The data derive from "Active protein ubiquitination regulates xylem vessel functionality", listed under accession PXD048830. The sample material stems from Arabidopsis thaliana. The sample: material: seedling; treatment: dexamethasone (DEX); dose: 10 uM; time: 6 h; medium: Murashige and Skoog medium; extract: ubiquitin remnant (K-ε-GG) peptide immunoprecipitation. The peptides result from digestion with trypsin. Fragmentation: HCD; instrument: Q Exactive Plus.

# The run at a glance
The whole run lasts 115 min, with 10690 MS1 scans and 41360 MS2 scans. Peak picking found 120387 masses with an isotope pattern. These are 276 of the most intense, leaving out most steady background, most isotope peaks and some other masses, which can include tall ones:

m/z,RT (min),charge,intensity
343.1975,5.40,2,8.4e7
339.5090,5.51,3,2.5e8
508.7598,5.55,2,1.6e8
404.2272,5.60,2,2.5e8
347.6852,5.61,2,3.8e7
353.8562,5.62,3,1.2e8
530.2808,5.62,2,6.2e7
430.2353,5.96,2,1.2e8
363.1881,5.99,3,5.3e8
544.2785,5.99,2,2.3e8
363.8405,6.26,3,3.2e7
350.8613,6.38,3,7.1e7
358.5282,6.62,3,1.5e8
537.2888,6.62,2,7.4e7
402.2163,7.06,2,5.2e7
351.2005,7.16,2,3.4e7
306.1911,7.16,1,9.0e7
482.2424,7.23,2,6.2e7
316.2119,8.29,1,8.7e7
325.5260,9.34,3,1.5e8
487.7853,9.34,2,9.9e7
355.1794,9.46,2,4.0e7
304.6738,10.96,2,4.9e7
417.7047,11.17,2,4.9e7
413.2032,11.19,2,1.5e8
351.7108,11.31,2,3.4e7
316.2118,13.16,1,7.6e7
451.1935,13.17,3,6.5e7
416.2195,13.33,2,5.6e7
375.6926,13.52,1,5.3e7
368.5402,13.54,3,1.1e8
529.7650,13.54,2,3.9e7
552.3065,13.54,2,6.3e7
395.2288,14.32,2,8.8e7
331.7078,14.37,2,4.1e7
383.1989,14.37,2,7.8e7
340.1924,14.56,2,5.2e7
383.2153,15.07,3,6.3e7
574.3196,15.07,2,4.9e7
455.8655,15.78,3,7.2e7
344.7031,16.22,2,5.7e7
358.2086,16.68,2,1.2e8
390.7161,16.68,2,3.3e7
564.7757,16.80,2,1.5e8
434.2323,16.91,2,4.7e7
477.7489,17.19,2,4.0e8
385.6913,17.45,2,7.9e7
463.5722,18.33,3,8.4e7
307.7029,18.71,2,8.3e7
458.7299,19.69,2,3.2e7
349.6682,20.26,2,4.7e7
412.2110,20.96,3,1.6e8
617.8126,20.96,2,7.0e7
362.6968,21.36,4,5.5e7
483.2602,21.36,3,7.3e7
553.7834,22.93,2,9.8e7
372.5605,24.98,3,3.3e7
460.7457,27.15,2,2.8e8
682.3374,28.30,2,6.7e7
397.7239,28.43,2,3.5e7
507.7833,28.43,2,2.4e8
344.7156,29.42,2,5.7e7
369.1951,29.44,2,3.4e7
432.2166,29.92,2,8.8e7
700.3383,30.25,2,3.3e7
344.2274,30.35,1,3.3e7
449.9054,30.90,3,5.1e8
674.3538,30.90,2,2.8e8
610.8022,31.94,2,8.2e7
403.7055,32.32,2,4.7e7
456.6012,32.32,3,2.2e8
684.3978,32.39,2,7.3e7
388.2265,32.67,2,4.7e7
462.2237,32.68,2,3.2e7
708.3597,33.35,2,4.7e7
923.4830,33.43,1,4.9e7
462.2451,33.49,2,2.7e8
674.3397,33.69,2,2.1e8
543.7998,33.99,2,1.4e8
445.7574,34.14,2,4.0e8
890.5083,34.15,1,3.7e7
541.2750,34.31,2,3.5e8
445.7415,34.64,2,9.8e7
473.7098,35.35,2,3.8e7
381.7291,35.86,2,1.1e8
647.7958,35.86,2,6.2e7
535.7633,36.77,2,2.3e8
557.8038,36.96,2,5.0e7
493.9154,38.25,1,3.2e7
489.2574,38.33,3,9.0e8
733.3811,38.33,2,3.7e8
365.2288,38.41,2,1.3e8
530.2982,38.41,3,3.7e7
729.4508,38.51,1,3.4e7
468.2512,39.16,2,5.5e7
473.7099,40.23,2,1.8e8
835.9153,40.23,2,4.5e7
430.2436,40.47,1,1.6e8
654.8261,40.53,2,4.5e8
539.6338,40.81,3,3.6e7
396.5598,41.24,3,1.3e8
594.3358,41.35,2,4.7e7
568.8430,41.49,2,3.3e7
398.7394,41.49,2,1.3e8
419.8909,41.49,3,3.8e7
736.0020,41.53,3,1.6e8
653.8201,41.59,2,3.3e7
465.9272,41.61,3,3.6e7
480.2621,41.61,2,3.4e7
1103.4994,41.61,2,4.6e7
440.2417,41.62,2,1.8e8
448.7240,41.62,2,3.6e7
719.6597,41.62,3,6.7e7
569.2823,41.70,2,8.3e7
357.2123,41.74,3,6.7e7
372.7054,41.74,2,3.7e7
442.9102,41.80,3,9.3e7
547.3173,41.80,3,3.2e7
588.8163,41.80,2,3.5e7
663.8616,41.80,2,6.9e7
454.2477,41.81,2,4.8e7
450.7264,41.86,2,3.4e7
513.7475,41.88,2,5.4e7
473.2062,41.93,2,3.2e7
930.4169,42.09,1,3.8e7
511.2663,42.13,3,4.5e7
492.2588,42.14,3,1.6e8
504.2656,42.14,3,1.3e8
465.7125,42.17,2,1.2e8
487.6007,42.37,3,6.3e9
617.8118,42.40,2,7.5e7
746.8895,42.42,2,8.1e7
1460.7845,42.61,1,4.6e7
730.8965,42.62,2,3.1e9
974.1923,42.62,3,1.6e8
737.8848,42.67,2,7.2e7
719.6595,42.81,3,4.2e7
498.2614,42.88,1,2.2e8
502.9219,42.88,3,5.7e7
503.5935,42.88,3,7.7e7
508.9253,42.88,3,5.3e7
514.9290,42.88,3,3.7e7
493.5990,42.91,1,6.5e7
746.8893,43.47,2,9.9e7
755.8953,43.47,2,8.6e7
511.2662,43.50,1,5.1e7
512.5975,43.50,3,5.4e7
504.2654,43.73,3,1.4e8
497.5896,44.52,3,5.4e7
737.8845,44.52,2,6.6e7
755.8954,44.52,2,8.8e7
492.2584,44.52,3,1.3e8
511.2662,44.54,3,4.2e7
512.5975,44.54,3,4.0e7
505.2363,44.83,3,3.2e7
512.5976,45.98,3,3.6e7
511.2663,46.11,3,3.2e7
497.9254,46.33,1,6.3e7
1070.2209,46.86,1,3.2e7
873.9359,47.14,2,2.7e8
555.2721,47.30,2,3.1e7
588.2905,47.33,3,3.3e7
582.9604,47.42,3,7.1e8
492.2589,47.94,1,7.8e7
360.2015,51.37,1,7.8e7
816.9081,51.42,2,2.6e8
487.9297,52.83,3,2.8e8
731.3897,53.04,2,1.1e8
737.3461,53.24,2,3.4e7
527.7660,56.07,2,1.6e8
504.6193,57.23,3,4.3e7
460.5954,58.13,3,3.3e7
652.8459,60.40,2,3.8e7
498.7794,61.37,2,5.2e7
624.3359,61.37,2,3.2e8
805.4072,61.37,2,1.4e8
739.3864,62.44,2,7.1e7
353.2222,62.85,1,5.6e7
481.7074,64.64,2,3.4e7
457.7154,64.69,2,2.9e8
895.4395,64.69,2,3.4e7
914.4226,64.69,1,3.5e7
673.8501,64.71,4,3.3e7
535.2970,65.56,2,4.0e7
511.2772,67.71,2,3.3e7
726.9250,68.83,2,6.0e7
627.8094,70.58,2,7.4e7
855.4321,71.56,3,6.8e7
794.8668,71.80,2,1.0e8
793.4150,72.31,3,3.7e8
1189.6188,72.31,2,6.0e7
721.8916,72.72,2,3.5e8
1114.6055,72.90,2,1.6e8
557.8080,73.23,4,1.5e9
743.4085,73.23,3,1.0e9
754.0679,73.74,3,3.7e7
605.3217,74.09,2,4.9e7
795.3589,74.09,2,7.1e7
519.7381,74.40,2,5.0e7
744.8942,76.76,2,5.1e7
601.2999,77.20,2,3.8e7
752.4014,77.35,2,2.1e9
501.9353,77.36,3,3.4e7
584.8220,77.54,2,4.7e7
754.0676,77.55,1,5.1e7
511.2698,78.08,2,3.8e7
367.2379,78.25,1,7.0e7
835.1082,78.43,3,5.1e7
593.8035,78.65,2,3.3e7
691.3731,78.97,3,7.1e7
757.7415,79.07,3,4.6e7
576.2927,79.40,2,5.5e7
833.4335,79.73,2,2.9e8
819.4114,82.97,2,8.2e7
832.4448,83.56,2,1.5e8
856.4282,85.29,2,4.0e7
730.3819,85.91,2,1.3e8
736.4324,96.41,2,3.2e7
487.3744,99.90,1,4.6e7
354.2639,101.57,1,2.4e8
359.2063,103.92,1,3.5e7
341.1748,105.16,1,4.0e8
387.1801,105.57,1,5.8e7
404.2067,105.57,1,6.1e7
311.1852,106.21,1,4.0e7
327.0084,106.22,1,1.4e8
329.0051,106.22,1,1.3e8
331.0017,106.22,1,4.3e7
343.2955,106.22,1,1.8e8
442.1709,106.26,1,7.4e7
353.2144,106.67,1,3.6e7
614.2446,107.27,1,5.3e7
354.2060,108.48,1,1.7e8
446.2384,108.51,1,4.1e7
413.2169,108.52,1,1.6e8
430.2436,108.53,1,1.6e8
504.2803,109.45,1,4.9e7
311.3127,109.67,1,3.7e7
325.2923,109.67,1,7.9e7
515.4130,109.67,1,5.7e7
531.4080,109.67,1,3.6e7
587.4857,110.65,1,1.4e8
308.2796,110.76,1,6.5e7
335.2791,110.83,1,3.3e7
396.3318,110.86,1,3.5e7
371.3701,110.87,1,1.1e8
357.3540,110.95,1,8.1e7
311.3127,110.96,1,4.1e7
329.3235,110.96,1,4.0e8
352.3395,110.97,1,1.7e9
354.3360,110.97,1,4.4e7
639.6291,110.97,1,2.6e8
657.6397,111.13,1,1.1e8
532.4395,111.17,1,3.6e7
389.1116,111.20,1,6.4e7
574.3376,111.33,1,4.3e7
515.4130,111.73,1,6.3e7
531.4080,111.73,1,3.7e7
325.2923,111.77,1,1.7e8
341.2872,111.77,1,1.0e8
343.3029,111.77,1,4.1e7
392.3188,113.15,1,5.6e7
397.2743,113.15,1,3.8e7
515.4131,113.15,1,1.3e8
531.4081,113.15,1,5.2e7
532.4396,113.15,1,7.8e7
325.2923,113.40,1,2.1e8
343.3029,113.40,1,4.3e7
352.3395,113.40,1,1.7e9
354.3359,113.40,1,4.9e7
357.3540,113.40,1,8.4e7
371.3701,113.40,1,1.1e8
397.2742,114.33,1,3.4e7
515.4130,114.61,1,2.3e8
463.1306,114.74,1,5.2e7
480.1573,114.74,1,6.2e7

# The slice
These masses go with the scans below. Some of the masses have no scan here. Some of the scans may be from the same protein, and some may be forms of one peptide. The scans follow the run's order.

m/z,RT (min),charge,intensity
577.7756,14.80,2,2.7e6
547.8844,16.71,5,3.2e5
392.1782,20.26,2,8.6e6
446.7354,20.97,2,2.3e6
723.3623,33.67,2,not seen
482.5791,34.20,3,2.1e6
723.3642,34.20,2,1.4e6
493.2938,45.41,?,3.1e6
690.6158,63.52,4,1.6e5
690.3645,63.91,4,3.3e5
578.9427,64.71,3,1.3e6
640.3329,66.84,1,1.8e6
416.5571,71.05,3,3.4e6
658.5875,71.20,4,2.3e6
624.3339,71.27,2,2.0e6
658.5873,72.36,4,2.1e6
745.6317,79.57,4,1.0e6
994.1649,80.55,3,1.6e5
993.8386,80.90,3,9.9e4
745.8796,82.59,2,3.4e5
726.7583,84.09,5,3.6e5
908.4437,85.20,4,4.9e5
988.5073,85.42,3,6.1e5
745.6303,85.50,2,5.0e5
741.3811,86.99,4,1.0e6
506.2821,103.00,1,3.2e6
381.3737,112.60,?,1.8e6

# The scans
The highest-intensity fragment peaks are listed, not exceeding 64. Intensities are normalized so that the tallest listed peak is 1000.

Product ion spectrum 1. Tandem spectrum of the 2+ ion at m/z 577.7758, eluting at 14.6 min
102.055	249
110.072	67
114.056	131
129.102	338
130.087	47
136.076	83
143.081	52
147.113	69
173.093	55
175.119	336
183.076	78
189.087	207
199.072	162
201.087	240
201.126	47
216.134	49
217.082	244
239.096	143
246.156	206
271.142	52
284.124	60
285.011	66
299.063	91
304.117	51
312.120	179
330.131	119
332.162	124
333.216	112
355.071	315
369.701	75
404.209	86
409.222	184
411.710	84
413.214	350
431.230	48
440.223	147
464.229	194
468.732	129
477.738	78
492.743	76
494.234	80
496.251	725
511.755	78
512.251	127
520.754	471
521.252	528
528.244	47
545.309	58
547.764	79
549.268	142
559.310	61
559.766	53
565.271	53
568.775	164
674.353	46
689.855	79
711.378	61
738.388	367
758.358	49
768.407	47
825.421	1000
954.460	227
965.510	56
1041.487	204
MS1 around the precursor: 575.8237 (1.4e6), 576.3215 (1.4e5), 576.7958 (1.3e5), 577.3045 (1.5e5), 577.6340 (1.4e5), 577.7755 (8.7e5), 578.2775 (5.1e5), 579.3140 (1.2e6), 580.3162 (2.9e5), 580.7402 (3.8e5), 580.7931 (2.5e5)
Peak annotations:
102.055,immonium E
114.056,b1
136.076,immonium Y
173.093,a2
175.119,y1
183.076,b2-H2O
189.087,SE-CO internal
199.072,SE-H2O internal
201.087,b2
217.082,SE internal
246.156,y2
312.120,b3-H2O
330.131,b3
369.701,y5++
404.209,y6-H2O++
409.222,y3
413.214,y6++
468.732,y7-H2O++
477.738,y7++
496.251,y4
512.251,y8-H2O++
521.252,y8++
568.775,precursor-H2O++
738.388,y5
825.421,y6
954.460,y7
1041.487,y8
Match: [+42.0106]-ASESK[+114.0429]SYAR 0.99
From: Leucine--tRNA ligase, cytoplasmic (At1g09620, F4I116)

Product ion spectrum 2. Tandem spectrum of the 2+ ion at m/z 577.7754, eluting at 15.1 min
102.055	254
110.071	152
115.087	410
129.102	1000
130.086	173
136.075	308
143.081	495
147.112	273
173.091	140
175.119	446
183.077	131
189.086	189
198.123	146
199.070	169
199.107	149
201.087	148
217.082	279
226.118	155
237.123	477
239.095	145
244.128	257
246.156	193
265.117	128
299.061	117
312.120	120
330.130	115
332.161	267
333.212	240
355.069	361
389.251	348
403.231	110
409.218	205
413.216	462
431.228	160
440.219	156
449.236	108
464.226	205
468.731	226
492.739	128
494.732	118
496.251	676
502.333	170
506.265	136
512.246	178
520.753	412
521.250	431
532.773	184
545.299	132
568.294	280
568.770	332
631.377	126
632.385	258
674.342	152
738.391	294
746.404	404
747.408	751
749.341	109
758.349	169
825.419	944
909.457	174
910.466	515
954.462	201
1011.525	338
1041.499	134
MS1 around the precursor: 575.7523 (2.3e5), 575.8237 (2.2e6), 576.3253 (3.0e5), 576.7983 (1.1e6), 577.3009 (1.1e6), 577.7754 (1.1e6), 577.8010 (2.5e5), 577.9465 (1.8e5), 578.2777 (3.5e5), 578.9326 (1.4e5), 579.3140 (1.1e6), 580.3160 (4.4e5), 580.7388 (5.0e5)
The same precursor as scan 1. Shared peaks include scan 1's y3, y4, y5, y6, y6++, y7, y8 and y8++.
Peak annotations:
102.055,immonium E
136.075,immonium Y
173.091,a2
175.119,y1
183.077,b2-H2O
201.087,b2
246.156,y2
312.120,b3-H2O
330.130,b3
409.218,y3
413.216,y6++
468.731,y7-H2O++
496.251,y4
512.246,y8-H2O++
521.250,y8++
568.770,precursor-H2O++
738.391,y5
825.419,y6
954.462,y7
1041.499,y8
Match: [+42.0106]-ASESK[+114.0429]SYAR 0.99
From: Leucine--tRNA ligase, cytoplasmic (At1g09620, F4I116)

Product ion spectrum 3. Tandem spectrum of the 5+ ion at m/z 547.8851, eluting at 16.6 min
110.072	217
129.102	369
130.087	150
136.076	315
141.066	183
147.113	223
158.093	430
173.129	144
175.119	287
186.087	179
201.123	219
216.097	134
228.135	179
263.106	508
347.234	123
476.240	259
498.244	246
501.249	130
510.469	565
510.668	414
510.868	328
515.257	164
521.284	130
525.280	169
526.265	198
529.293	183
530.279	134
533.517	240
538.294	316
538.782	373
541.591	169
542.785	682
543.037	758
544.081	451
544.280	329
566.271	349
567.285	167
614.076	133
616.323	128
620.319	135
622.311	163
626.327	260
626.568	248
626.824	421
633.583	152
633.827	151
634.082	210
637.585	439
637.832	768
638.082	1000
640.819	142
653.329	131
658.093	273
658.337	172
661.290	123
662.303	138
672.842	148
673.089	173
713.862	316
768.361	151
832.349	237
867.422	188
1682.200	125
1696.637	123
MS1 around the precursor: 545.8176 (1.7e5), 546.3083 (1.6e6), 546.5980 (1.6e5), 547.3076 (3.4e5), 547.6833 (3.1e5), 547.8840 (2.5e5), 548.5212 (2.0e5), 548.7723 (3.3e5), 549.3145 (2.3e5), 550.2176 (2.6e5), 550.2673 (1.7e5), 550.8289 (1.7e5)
Peak annotations: -
Match: no reliable match

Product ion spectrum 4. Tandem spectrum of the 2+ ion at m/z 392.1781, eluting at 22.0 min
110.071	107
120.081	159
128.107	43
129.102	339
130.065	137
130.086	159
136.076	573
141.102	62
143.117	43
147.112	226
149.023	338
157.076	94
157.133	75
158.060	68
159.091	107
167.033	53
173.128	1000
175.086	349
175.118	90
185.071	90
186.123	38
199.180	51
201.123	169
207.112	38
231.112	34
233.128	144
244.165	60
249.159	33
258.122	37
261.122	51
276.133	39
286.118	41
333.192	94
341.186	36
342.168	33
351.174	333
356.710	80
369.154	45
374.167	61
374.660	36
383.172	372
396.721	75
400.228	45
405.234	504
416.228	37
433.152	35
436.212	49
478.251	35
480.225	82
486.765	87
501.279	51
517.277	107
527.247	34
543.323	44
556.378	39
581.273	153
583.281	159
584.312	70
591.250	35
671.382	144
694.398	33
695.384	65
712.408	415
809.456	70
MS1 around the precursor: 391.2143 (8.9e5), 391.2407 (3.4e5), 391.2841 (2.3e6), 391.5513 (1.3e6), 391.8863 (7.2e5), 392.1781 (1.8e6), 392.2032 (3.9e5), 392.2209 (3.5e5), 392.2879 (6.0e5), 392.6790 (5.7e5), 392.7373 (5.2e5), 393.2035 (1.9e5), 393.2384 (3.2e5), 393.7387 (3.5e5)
Peak annotations:
175.118,y1
185.071,b2-H2O
276.133,a3
286.118,b3-H2O
383.172,precursor-H2O++
416.228,y4-CH4SO
480.225,y4
581.273,y5
Match: MATTGM[+15.9949]R 0.45 or none of these 0.55
From: Actin-depolymerizing factor 5 (ADF5, Q9ZNT3), if the peptide is right

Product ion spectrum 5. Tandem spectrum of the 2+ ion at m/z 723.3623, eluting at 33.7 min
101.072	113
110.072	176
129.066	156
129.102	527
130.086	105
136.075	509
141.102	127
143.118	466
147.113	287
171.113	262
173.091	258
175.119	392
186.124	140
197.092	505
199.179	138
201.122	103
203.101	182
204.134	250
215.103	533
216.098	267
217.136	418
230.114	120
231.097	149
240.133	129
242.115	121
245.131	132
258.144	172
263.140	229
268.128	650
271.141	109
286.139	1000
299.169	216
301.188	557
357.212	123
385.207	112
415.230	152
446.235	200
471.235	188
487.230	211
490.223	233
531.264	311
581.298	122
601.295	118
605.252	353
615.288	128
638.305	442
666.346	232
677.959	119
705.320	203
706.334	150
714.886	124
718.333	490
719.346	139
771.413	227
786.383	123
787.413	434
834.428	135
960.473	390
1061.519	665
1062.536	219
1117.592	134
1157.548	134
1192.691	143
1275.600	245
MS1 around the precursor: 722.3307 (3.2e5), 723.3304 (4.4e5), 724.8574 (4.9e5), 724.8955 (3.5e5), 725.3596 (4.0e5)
Peak annotations:
143.118,a2
171.113,b2
175.119,y1
258.144,a3
268.128,b3-H2O
286.139,b3
357.212,a4
385.207,b4
490.223,y4
531.264,y8++
605.252,y5
638.305,y10++
718.333,y6
960.473,y7
1061.519,y8
Match: AVDVTK[+114.0429]LDGEER 0.99
From: ABC transporter G family member 35 (ABCG35, Q7PC86)

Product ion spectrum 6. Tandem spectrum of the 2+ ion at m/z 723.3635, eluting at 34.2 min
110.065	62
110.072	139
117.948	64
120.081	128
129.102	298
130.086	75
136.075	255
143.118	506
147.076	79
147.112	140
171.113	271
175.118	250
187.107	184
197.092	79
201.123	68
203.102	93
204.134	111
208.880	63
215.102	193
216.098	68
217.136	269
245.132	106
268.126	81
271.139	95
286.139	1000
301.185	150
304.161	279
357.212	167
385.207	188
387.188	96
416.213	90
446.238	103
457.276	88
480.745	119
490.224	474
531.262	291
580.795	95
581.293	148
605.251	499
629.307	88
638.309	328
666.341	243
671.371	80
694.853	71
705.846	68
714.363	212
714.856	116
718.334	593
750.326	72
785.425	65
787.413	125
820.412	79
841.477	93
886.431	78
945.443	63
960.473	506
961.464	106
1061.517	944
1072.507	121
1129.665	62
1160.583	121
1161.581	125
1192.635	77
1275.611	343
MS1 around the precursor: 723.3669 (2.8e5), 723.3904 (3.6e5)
Same precursor as scan 5. Recurring here: that scan's y1, y4, y5, y6, y7, y8, y8++ and y10++.
Peak annotations:
143.118,a2
171.113,b2
175.118,y1
187.107,VD-CO internal
201.123,VT internal
215.102,VD internal
268.126,b3-H2O
286.139,b3
304.161,y2
357.212,a4
385.207,b4
457.276,TK[+114.0429]L internal
480.745,y7++
490.224,y4
531.262,y8++
580.795,y9++
605.251,y5
629.307,y10-H2O++
638.309,y10++
714.363,precursor-H2O++
714.856,precursor-NH3++
718.334,y6
841.477,b7
960.473,y7
1061.517,y8
1160.583,y9
1161.581,y9 M+1
1275.611,y10
Match: AVDVTK[+114.0429]LDGEER 0.99
From: ABC transporter G family member 35 (ABCG35, Q7PC86)

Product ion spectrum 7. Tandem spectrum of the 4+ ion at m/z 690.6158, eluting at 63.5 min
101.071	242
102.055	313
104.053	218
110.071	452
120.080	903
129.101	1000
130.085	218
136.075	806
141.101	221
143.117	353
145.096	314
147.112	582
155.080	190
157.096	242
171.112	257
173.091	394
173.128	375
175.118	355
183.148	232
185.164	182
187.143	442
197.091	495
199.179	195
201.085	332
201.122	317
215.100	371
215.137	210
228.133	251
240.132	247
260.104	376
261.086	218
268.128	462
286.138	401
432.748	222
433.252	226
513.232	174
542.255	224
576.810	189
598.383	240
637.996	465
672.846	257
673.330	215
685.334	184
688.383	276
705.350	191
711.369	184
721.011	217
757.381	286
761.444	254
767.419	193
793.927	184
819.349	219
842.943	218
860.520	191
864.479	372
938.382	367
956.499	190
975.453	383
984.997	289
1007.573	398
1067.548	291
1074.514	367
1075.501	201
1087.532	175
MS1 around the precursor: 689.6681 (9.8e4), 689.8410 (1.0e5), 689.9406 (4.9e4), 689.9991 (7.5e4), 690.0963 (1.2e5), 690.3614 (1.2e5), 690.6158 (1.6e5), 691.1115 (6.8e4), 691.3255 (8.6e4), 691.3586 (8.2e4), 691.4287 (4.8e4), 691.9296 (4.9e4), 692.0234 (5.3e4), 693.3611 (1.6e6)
Peak annotations:
102.055,immonium E
104.053,immonium M
110.071,immonium H
120.080,immonium F
129.101,y1-H2O
130.085,y1-NH3
136.075,immonium Y
147.112,y1
542.255,PSK[+114.0429]D internal
598.383,b6
711.369,b13-NH3++
721.011,y18+++
819.349,y6
842.943,b15++
975.453,y8
1007.573,b9-NH3
1074.514,y9
Match: KVVISAPSK[+114.0429]DAPMFVVGVNEHEYK with an M+1 precursor 0.30 or K[+114.0429]VVISAPSKDAPMFVVGVNEHEYK with an M+1 precursor 0.25 or none of these 0.45
Localization is not certain.
From: Glyceraldehyde-3-phosphate dehydrogenase GAPC2, cytosolic (GAPC2, Q9FX54) (or a close relative), if the peptide is right

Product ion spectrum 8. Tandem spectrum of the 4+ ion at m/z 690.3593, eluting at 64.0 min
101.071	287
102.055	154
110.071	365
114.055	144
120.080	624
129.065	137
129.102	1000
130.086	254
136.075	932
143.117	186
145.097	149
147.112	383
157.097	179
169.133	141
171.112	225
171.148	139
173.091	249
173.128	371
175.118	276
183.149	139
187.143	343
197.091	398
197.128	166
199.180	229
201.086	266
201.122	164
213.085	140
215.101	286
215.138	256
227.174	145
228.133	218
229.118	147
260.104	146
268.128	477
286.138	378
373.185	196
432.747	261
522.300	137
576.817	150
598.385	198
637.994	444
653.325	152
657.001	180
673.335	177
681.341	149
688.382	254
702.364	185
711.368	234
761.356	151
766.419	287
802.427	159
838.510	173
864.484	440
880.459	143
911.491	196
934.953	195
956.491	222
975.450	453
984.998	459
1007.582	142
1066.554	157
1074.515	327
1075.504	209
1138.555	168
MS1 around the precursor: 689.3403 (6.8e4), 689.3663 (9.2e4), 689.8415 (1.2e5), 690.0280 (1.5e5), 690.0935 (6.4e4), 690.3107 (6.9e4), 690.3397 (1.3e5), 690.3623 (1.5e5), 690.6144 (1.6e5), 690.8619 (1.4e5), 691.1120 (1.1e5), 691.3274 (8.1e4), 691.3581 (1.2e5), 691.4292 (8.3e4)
Peak annotations:
102.055,immonium E
110.071,immonium H
120.080,immonium F
129.102,y1-H2O
130.086,y1-NH3
136.075,immonium Y
147.112,y1
711.368,b13-NH3++
975.450,y8
1007.582,b9-NH3
1074.515,y9
Match: K[+114.0429]VVISAPSKDAPMFVVGVNEHEYK 0.30 or KVVISAPSK[+114.0429]DAPMFVVGVNEHEYK 0.10 or none of these 0.60
Localization is not certain.
From: Glyceraldehyde-3-phosphate dehydrogenase GAPC2, cytosolic (GAPC2, Q9FX54) (or a close relative), if the peptide is right

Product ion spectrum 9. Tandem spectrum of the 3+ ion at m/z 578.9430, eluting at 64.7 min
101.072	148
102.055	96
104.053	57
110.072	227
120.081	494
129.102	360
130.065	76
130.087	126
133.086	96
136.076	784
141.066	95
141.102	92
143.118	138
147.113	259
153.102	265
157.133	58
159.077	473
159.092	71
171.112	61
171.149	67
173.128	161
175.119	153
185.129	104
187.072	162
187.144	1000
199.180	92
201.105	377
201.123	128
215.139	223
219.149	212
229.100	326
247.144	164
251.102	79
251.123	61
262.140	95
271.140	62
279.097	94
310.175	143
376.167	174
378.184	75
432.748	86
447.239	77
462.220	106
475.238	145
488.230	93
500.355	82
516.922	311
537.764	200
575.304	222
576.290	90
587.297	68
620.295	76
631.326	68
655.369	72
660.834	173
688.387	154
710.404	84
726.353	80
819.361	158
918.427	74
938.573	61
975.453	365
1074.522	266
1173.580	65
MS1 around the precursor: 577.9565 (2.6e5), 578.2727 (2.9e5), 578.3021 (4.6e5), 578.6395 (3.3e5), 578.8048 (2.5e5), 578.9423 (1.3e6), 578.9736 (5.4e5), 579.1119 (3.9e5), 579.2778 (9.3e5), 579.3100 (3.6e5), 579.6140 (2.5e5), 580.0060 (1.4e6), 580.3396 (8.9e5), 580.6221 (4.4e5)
Peak annotations:
102.055,immonium E
104.053,immonium M
110.072,immonium H
120.081,immonium F
129.102,y1-H2O
130.087,y1-NH3
136.076,immonium Y
147.113,y1
159.077,a2
187.072,b2
271.140,GVN internal
310.175,y2
376.167,PMF internal
378.184,MFV internal
475.238,PMFV internal
488.230,y8++
516.922,y13+++
537.764,y9++
587.297,y10++
631.326,PMFVVG internal
660.834,y11++
726.353,y12++
819.361,y6
918.427,y7
975.453,y8
1074.522,y9
1173.580,y10
Match: DAPMFVVGVNEHEYK 0.99
From: Glyceraldehyde-3-phosphate dehydrogenase GAPC2, cytosolic (GAPC2, Q9FX54) (or a close relative)

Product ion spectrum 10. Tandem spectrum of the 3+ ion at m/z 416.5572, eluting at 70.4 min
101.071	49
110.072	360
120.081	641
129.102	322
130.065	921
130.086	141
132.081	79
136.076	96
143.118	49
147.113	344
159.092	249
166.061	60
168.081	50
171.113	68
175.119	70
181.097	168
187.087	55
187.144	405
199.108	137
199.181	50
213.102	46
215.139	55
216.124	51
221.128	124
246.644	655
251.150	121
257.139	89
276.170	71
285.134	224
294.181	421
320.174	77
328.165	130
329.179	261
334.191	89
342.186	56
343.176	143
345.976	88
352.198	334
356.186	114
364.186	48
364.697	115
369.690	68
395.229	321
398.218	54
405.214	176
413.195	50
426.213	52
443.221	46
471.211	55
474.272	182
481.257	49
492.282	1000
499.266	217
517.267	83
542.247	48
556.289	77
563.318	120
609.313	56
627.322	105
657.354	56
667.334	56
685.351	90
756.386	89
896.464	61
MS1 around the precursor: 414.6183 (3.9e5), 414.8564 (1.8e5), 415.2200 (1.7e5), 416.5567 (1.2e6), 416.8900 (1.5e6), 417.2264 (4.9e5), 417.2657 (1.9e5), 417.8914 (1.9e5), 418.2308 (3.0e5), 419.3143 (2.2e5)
Peak annotations:
110.072,immonium H
120.081,immonium F
129.102,y1-H2O
130.086,y1-NH3
147.113,y1
159.092,immonium W
171.113,PT-CO internal
181.097,PT-H2O internal
187.144,a2
199.108,PT internal
215.139,b2
246.644,y4++
251.150,IH internal
257.139,HF-CO internal
276.170,y2-H2O
285.134,HF internal
294.181,y2
334.191,b3-H2O
343.176,b5++
352.198,b3
369.690,b6-H2O++
395.229,y3
398.218,IHF internal
471.211,HFW internal
474.272,y4-H2O
481.257,b4-H2O
492.282,y4
499.266,b4
517.267,y8++
542.247,HFWA internal
563.318,y5
657.354,a5
667.334,b5-H2O
685.351,b5
756.386,b6
896.464,y7
Match: TIHFWAPTFK 0.99
From: Mitochondrial pyruvate carrier 2 (MPC2, Q8L7H8) (or a close relative)

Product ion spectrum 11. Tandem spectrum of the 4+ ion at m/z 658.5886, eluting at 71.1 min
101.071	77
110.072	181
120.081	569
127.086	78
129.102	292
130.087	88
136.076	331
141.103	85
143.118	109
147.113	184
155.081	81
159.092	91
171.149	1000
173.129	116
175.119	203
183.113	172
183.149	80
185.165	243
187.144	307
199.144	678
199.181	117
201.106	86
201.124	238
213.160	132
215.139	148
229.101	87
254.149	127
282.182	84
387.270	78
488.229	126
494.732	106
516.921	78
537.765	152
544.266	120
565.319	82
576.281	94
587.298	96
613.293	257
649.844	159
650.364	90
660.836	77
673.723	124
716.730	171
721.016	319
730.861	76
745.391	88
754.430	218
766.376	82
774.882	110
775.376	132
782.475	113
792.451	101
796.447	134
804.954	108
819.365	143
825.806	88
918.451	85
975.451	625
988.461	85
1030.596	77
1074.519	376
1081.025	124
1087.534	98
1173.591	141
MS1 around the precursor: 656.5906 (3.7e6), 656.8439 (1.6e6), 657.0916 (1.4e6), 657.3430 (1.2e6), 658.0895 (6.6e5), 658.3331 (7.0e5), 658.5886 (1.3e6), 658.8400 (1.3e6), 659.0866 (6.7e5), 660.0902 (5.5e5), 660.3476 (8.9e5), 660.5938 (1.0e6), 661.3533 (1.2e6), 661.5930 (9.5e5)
Peak annotations:
110.072,immonium H
120.081,immonium F
129.102,y1-H2O
130.087,y1-NH3
136.076,immonium Y
147.113,y1
171.149,a2
173.129,IS-CO internal
183.113,IS-H2O internal
185.165,VI-CO internal
199.144,b2
201.106,PM-CO internal
201.124,IS internal
213.160,VI internal
229.101,PM internal
488.229,y8++
516.921,y13+++
537.765,y9++
576.281,y4
587.298,y10++
613.293,PSK[+114.0429]DA internal
660.836,y11++
721.016,y18+++
774.882,y13++
819.365,y6
975.451,y8
1074.519,y9
1081.025,y18++
1173.591,y10
Match: VVISAPSK[+114.0429]DAPMFVVGVNEHEYK with an M+1 precursor 0.90
From: Glyceraldehyde-3-phosphate dehydrogenase GAPC2, cytosolic (GAPC2, Q9FX54) (or a close relative)

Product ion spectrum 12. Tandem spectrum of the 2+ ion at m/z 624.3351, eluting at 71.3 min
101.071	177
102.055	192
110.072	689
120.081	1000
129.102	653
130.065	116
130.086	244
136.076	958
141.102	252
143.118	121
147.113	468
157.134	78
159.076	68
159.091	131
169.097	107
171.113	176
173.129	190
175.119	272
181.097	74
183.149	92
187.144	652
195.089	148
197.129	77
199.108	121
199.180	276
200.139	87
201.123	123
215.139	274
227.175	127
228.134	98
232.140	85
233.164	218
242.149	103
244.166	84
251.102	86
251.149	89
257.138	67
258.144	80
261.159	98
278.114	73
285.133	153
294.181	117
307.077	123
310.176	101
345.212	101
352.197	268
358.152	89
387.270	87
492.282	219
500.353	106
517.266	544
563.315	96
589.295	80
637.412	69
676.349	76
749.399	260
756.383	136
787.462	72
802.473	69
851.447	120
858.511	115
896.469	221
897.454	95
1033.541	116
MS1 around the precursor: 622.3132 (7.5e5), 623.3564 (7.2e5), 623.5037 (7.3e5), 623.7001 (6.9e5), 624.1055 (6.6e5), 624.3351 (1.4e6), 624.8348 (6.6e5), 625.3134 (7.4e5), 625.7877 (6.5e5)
The same neutral mass as scan 10, at another charge. The peaks in common include that scan's b3, b6, y1, y2, y4, y5, y7 and y8++.
Peak annotations:
110.072,immonium H
120.081,immonium F
129.102,y1-H2O
130.086,y1-NH3
141.102,AP-CO internal
147.113,y1
159.091,immonium W
169.097,AP internal
171.113,PT-CO internal
181.097,PT-H2O internal
187.144,a2
197.129,b2-H2O
199.108,PT internal
215.139,b2
251.149,IH internal
257.138,HF-CO internal
285.133,HF internal
294.181,y2
352.197,b3
492.282,y4
517.266,y8++
563.315,y5
749.399,y6
756.383,b6
896.469,y7
Match: TIHFWAPTFK 0.99
From: Mitochondrial pyruvate carrier 2 (MPC2, Q8L7H8) (or a close relative)

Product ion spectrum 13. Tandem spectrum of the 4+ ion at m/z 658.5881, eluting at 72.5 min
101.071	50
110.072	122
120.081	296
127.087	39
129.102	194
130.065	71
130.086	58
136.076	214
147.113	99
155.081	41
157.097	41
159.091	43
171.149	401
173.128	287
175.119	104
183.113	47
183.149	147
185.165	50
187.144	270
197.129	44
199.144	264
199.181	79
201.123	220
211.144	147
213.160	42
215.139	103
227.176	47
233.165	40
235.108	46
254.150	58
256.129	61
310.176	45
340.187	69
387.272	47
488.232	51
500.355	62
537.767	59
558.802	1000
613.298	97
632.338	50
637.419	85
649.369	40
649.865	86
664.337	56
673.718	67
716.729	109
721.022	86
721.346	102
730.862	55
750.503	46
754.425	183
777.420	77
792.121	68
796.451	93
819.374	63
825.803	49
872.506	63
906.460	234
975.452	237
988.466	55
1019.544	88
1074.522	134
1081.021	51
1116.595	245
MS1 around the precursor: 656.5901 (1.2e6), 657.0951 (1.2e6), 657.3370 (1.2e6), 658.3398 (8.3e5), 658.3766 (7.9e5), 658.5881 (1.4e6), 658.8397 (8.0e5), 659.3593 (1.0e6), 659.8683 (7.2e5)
Peak annotations:
110.072,immonium H
120.081,immonium F
129.102,y1-H2O
130.086,y1-NH3
136.076,immonium Y
147.113,y1
171.149,a2
199.144,b2
256.129,SAP internal
310.176,y2
488.232,y8++
537.767,y9++
613.298,PSK[+114.0429]DA internal
721.022,y18+++
975.452,y8
1074.522,y9
1081.021,y18++
Match: VVISAPSK[+114.0429]DAPMFVVGVNEHEYK with an M+1 precursor 0.90
From: Glyceraldehyde-3-phosphate dehydrogenase GAPC2, cytosolic (GAPC2, Q9FX54) (or a close relative)

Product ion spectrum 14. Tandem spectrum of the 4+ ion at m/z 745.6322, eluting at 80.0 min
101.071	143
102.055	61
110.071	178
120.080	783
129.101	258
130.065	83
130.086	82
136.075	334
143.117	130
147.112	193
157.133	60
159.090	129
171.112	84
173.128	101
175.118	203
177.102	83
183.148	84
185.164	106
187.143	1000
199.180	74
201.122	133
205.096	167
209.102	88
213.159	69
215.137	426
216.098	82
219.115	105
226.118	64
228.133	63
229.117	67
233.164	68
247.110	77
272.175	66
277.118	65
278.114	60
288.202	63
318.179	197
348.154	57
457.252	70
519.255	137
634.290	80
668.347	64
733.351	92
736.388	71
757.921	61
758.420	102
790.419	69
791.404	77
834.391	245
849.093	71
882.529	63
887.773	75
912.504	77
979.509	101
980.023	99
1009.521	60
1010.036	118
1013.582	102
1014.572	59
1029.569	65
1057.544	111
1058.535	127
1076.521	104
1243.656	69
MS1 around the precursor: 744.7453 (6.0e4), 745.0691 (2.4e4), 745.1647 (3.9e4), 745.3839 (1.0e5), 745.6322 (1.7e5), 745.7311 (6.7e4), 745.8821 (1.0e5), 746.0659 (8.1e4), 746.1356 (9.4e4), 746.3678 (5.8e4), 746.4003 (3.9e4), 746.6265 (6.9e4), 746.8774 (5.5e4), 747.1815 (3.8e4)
Peak annotations:
101.071,immonium Q
102.055,immonium E
110.071,immonium H
120.080,immonium F
129.101,y1-H2O
130.086,y1-NH3
147.112,y1
177.102,a2
205.096,b2
318.179,b3
348.154,y3-NH3
519.255,y5
634.290,y6
733.351,y7
834.391,y8
887.773,y24+++
1058.535,y19++
1076.521,y9
Match: FGIVEGLM[+15.9949]TTVHSITATQK[+114.0429]TVDGPSMK with an M+1 precursor 0.90
From: Glyceraldehyde-3-phosphate dehydrogenase GAPC2, cytosolic (GAPC2, Q9FX54) (or a close relative)

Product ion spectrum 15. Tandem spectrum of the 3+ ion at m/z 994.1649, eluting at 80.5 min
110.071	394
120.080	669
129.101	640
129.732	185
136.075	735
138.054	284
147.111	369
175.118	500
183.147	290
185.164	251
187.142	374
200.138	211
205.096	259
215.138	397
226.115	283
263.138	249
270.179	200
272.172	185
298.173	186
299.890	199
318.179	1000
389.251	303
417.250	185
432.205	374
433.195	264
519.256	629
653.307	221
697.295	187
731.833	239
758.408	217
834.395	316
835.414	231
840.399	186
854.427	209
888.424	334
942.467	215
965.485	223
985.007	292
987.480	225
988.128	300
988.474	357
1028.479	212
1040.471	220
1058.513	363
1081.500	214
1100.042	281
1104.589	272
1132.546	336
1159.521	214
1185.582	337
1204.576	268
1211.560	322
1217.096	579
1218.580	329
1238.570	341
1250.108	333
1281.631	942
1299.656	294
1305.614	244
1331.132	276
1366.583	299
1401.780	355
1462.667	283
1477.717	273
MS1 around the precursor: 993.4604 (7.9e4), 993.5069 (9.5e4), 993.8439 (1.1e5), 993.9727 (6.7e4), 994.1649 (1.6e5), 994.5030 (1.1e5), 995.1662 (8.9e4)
Peak annotations:
110.071,immonium H
120.080,immonium F
129.101,y1-H2O
147.111,y1
205.096,b2
270.179,GIV internal
318.179,b3
389.251,a4
417.250,b4
519.256,y5
834.395,y8
1058.513,y9-H2O
1204.576,y10
1217.096,y22++
1250.108,b23-H2O++
1281.631,y23++
1477.717,y13
Match: FGIVEGLM[+15.9949]TTVHSITATQK[+114.0429]TVDGPSMK with an M+2 precursor 0.90
From: Glyceraldehyde-3-phosphate dehydrogenase GAPC2, cytosolic (GAPC2, Q9FX54) (or a close relative)

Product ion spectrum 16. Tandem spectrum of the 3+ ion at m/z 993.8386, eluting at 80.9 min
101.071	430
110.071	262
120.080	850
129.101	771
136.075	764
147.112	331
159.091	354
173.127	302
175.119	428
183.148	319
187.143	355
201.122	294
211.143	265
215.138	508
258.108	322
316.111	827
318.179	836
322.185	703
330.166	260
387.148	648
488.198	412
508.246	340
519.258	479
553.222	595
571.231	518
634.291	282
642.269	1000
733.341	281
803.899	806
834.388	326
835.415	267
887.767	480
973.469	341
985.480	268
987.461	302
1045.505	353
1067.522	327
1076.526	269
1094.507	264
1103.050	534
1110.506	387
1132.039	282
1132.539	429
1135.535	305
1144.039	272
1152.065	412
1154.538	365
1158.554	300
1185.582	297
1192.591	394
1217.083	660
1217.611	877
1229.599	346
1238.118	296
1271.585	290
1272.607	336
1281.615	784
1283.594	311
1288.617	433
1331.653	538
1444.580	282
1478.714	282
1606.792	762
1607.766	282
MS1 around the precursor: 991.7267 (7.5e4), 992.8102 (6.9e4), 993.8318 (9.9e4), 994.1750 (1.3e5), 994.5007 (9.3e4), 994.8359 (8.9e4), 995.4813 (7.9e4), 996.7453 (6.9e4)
Peak annotations:
101.071,immonium Q
110.071,immonium H
120.080,immonium F
129.101,y1-H2O
147.112,y1
318.179,b3
519.258,y5
634.291,y6
733.341,y7
834.388,y8
887.767,y24+++
1076.526,y9
1132.039,y20++
1132.539,y20++ M+1
1217.083,y22++
1272.607,y23-H2O++
1281.615,y23++
1288.617,y11-NH3
Match: FGIVEGLM[+15.9949]TTVHSITATQK[+114.0429]TVDGPSMK with an M+1 precursor 0.90
From: Glyceraldehyde-3-phosphate dehydrogenase GAPC2, cytosolic (GAPC2, Q9FX54) (or a close relative)

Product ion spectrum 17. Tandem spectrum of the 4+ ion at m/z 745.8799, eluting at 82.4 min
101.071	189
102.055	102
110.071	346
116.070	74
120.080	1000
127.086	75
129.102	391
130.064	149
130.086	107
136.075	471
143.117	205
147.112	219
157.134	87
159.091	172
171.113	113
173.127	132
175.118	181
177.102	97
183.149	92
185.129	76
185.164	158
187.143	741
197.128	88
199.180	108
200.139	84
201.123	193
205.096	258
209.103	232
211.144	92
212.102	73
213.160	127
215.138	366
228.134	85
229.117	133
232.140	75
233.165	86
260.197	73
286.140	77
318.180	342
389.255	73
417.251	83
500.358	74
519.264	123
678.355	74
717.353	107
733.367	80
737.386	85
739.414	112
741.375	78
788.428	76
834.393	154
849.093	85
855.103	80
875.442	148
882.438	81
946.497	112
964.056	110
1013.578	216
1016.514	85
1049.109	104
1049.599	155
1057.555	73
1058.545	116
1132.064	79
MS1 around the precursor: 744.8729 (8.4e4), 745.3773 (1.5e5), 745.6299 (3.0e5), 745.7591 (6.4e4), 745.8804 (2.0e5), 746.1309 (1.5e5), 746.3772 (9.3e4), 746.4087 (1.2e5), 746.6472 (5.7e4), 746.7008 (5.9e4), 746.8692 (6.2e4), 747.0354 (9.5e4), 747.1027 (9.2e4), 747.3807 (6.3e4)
Peak annotations:
101.071,immonium Q
102.055,immonium E
110.071,immonium H
120.080,immonium F
129.102,y1-H2O
130.086,y1-NH3
147.112,y1
177.102,a2
205.096,b2
286.140,VEG internal
318.180,b3
389.255,a4
417.251,b4
519.264,y5
733.367,y7
834.393,y8
1058.545,y19++
1132.064,y20++
Match: FGIVEGLM[+15.9949]TTVHSITATQK[+114.0429]TVDGPSMK with an M+2 precursor 0.90
From: Glyceraldehyde-3-phosphate dehydrogenase GAPC2, cytosolic (GAPC2, Q9FX54) (or a close relative)

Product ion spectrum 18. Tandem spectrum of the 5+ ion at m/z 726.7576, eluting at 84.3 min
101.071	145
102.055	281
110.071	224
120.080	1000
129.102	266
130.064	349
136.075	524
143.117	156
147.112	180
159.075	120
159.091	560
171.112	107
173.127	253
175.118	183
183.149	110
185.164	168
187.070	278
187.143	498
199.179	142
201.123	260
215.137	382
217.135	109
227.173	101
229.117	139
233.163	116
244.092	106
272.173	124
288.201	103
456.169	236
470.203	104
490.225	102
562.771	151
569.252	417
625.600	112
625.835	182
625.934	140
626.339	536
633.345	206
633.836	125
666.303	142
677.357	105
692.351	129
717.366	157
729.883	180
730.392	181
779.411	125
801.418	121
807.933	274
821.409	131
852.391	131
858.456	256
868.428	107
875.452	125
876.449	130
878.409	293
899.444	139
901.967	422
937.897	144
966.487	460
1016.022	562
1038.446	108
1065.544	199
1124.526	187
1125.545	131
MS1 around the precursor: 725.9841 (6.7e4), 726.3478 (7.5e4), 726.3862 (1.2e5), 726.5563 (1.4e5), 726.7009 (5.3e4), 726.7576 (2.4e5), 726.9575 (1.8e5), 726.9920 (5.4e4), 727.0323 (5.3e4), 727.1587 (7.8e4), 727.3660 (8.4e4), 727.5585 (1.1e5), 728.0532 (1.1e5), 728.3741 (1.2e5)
Peak annotations:
102.055,immonium E
110.071,immonium H
120.080,immonium F
129.102,y1-H2O
147.112,y1
159.091,immonium W
244.092,GAD internal
456.169,b4
470.203,PWGE internal
569.252,b5
666.303,b6
729.883,y12++
779.411,y13++
807.933,y14++
852.391,b7
858.456,y15++
901.967,y16++
966.487,y17++
1016.022,y18++
1038.446,b9
1065.544,y19++
Match: NPEDIPWGEAGADFVVESTGVFTDKDK[+114.0429]AAAHLK with an M+1 precursor 0.35 or NPEDIPWGEAGADFVVESTGVFTDK[+114.0429]DKAAAHLK with an M+1 precursor 0.25 or NPEDIPWGEAGADFVVESTGVFTDKDKAAAHLK[+114.0429] with an M+1 precursor 0.25
Localization is not certain.
From: Glyceraldehyde-3-phosphate dehydrogenase GAPC2, cytosolic (GAPC2, Q9FX54)

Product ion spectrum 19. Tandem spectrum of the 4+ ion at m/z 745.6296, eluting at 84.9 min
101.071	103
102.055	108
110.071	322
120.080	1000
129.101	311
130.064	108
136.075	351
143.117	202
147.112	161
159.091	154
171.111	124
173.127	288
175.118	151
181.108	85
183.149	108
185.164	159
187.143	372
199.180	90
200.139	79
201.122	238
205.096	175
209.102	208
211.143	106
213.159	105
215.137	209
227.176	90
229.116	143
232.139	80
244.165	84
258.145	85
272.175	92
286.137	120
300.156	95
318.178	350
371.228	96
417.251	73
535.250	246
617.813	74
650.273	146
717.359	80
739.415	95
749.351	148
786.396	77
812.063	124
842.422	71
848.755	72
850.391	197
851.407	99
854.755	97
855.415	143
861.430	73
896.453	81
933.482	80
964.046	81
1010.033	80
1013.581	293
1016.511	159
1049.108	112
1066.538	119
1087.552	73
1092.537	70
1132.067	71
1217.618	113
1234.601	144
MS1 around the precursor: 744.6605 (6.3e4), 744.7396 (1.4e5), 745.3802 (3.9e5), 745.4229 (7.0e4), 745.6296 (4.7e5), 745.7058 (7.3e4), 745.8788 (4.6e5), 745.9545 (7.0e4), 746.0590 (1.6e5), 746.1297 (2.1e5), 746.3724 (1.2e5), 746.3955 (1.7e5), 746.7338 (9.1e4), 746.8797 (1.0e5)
Peak annotations:
101.071,immonium Q
102.055,immonium E
110.071,immonium H
120.080,immonium F
129.101,y1-H2O
147.112,y1
205.096,b2
286.137,VEG internal
300.156,EGL internal
318.178,b3
417.251,b4
535.250,y5
650.273,y6
749.351,y7
786.396,y8-CH4SO
850.391,y8
854.755,y23+++
1066.538,y19++
1092.537,y9
1132.067,y20++
Match: FGIVEGLMTTVHSITATQK[+114.0429]TVDGPSM[+15.9949]K with an M+1 precursor 0.90
From: Glyceraldehyde-3-phosphate dehydrogenase GAPC2, cytosolic (GAPC2, Q9FX54) (or a close relative)

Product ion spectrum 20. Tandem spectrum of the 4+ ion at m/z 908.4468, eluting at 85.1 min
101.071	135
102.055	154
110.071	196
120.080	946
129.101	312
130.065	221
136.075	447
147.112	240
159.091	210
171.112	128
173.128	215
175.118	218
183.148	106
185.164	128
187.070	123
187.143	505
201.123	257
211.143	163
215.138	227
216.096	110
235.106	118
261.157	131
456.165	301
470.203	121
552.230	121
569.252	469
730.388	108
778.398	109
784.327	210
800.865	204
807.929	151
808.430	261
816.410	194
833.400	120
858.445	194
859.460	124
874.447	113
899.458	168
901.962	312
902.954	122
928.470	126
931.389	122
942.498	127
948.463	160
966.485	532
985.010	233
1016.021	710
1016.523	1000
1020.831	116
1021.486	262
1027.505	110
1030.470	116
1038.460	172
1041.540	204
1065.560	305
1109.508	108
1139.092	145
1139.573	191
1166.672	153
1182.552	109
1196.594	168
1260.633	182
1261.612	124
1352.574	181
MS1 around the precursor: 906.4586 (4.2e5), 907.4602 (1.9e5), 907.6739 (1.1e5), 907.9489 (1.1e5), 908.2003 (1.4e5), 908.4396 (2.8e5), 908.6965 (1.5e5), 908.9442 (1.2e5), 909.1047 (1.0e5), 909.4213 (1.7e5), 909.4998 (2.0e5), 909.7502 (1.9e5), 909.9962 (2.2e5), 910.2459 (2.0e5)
Peak annotations:
102.055,immonium E
110.071,immonium H
120.080,immonium F
129.101,y1-H2O
147.112,y1
159.091,immonium W
183.148,IP-CO internal
187.070,GE internal
211.143,IP internal
456.165,b4
470.203,PWGE internal
552.230,b5-NH3
569.252,b5
807.929,y14++
808.430,y14++ M+1
858.445,y15++
901.962,y16++
966.485,y17++
1016.021,y18++
1016.523,y18++ M+1
1020.831,y28+++
1038.460,b9
1065.560,y19++
1139.092,y20++
1196.594,y21++
1260.633,y23++
1352.574,b13
Match: NPEDIPWGEAGADFVVESTGVFTDKDK[+114.0429]AAAHLK with an M+2 precursor 0.40 or NPEDIPWGEAGADFVVESTGVFTDK[+114.0429]DKAAAHLK with an M+2 precursor 0.25 or NPEDIPWGEAGADFVVESTGVFTDKDKAAAHLK[+114.0429] with an M+2 precursor 0.25
Localization is not certain.
From: Glyceraldehyde-3-phosphate dehydrogenase GAPC2, cytosolic (GAPC2, Q9FX54)

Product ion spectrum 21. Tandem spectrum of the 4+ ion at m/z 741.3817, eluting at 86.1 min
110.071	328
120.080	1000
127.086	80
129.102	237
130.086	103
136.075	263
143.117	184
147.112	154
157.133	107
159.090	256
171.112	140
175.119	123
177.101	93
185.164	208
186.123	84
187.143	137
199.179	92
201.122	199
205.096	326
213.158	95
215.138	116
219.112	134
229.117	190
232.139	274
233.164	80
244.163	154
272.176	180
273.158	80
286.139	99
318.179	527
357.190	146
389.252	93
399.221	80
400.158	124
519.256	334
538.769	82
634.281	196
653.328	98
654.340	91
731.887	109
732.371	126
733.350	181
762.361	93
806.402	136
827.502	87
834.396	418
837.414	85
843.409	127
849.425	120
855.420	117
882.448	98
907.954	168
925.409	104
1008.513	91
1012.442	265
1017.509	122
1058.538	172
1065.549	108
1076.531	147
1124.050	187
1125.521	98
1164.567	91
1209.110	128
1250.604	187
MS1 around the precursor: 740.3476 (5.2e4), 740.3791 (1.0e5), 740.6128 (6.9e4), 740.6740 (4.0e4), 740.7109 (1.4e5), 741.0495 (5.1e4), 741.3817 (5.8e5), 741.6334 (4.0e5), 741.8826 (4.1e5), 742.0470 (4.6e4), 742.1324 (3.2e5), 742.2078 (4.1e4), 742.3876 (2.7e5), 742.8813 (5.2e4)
Peak annotations:
110.071,immonium H
120.080,immonium F
129.102,y1-H2O
130.086,y1-NH3
143.117,GI-CO internal
147.112,y1
171.112,GI internal
177.101,a2
185.164,IV-CO internal
187.143,IT-CO internal
201.122,TV internal
205.096,b2
213.158,IV internal
215.138,IT internal
229.117,VE internal
286.139,VEG internal
318.179,b3
399.221,GIVE internal
519.256,y5
538.769,y9++
634.281,y6
653.328,y11++
733.350,y7
806.402,y22+++
834.396,y8
849.425,y23+++
882.448,y24+++
907.954,y16++
1058.538,y19++
1076.531,y9
1124.050,y20++
1209.110,y22++
Match: FGIVEGLMTTVHSITATQK[+114.0429]TVDGPSMK 0.99
From: Glyceraldehyde-3-phosphate dehydrogenase GAPC2, cytosolic (GAPC2, Q9FX54) (or a close relative)

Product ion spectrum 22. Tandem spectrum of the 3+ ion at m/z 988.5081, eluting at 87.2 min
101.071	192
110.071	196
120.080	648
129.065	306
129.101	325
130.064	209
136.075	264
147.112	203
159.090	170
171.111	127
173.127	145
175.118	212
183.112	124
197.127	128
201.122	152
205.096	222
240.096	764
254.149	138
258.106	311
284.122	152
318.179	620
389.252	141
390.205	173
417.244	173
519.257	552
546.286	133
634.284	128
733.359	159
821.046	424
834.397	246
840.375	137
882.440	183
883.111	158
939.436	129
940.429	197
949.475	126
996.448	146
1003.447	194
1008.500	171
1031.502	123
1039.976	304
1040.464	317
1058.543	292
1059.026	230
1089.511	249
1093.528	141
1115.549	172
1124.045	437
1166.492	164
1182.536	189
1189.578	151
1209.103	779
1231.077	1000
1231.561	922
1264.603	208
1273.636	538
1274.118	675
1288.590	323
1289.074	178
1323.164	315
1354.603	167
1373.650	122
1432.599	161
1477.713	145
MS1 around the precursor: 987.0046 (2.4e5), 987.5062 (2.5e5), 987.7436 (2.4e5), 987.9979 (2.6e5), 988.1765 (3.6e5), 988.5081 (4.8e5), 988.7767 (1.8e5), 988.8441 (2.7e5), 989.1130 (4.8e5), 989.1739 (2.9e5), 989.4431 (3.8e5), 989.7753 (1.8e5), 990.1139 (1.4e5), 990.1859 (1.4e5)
Peak annotations:
101.071,immonium Q
110.071,immonium H
120.080,immonium F
129.101,y1-H2O
147.112,y1
205.096,b2
318.179,b3
389.252,a4
417.244,b4
519.257,y5
546.286,b5
634.284,y6
733.359,y7
834.397,y8
882.440,y24+++
1031.502,b10-H2O
1058.543,y19++
1115.549,y20-NH3++
1124.045,y20++
1209.103,y22++
1264.603,y23-H2O++
1273.636,y23++
1288.590,y11-NH3
1323.164,y24++
1477.713,y13
Match: FGIVEGLMTTVHSITATQK[+114.0429]TVDGPSMK with an M+1 precursor 0.90
From: Glyceraldehyde-3-phosphate dehydrogenase GAPC2, cytosolic (GAPC2, Q9FX54) (or a close relative)

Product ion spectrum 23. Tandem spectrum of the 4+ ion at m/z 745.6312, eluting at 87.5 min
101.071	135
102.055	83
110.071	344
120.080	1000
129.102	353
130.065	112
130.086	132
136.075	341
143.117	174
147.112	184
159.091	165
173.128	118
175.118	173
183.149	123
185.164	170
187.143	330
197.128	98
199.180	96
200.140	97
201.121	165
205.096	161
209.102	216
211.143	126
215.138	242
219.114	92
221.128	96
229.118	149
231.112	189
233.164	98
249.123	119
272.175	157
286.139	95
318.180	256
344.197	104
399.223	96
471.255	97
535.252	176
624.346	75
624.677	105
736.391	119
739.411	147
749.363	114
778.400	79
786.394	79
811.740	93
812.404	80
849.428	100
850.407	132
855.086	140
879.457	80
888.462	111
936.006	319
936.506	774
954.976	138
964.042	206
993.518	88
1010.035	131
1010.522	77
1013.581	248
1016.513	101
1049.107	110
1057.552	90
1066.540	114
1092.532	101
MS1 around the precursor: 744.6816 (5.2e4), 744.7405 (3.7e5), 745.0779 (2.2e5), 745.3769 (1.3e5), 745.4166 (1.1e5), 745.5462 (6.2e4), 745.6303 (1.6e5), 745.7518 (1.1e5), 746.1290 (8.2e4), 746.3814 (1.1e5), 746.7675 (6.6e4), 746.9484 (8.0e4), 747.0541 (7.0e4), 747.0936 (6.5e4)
Peak annotations:
101.071,immonium Q
102.055,immonium E
110.071,immonium H
120.080,immonium F
129.102,y1-H2O
130.086,y1-NH3
147.112,y1
205.096,b2
286.139,VEG internal
318.180,b3
399.223,GIVE internal
471.255,y5-CH4SO
535.252,y5
786.394,y8-CH4SO
811.740,y22+++
850.407,y8
1066.540,y19++
1092.532,y9
Match: FGIVEGLMTTVHSITATQK[+114.0429]TVDGPSM[+15.9949]K with an M+1 precursor 0.90
From: Glyceraldehyde-3-phosphate dehydrogenase GAPC2, cytosolic (GAPC2, Q9FX54) (or a close relative)

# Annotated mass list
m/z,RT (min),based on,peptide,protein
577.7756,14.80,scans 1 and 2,[+42.0106]-ASESK[+114.0429]SYAR,At1g09620
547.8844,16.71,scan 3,not assigned,-
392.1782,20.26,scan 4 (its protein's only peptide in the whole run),MATTGM[+15.9949]R (only a guess),"ADF5, if the peptide is right (rests on one peptide)"
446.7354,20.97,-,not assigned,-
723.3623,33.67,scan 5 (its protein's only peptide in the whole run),AVDVTK[+114.0429]LDGEER,ABCG35 (rests on one peptide)
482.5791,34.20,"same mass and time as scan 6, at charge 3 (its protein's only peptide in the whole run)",AVDVTK[+114.0429]LDGEER,ABCG35 (rests on one peptide)
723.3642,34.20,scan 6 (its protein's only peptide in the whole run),AVDVTK[+114.0429]LDGEER,ABCG35 (rests on one peptide)
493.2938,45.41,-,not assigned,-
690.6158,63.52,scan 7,KVVISAPSK[+114.0429]DAPMFVVGVNEHEYK with an M+1 precursor (only a guess),"GAPC2 (or a close relative), if the peptide is right"
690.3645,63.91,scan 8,K[+114.0429]VVISAPSKDAPMFVVGVNEHEYK (only a guess),"GAPC2 (or a close relative), if the peptide is right"
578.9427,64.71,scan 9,DAPMFVVGVNEHEYK,GAPC2 (or a close relative)
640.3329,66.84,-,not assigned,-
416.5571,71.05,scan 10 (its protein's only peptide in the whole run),TIHFWAPTFK,MPC2 (or a close relative) (rests on one peptide)
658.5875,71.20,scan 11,VVISAPSK[+114.0429]DAPMFVVGVNEHEYK with an M+1 precursor,GAPC2 (or a close relative)
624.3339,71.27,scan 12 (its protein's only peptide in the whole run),TIHFWAPTFK,MPC2 (or a close relative) (rests on one peptide)
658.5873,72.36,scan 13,VVISAPSK[+114.0429]DAPMFVVGVNEHEYK with an M+1 precursor,GAPC2 (or a close relative)
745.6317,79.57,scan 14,FGIVEGLM[+15.9949]TTVHSITATQK[+114.0429]TVDGPSMK with an M+1 precursor,GAPC2 (or a close relative)
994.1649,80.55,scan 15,FGIVEGLM[+15.9949]TTVHSITATQK[+114.0429]TVDGPSMK with an M+2 precursor,GAPC2 (or a close relative)
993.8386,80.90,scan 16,FGIVEGLM[+15.9949]TTVHSITATQK[+114.0429]TVDGPSMK with an M+1 precursor,GAPC2 (or a close relative)
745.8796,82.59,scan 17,FGIVEGLM[+15.9949]TTVHSITATQK[+114.0429]TVDGPSMK with an M+2 precursor,GAPC2 (or a close relative)
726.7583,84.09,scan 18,NPEDIPWGEAGADFVVESTGVFTDKDK[+114.0429]AAAHLK with an M+1 precursor (site uncertain),GAPC2
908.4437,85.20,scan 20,NPEDIPWGEAGADFVVESTGVFTDKDK[+114.0429]AAAHLK with an M+2 precursor (site uncertain),GAPC2
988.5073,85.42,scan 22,FGIVEGLMTTVHSITATQK[+114.0429]TVDGPSMK with an M+1 precursor,GAPC2 (or a close relative)
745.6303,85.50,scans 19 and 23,FGIVEGLMTTVHSITATQK[+114.0429]TVDGPSM[+15.9949]K with an M+1 precursor,GAPC2 (or a close relative)
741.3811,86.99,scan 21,FGIVEGLMTTVHSITATQK[+114.0429]TVDGPSMK,GAPC2 (or a close relative)
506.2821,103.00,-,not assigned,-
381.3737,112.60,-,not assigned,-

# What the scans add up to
- Scans 9, 11, 13, 14, 15, 16, 17, 18, 19, 20, 21, 22 and 23: 4 peptides of Glyceraldehyde-3-phosphate dehydrogenase GAPC2, cytosolic (GAPC2, Q9FX54). These scans cover residues 85-117, 123-145 and 172-198 of its 338 residues. 3 of the peptides could also come from a close relative. Scans 7 and 8 may belong here too.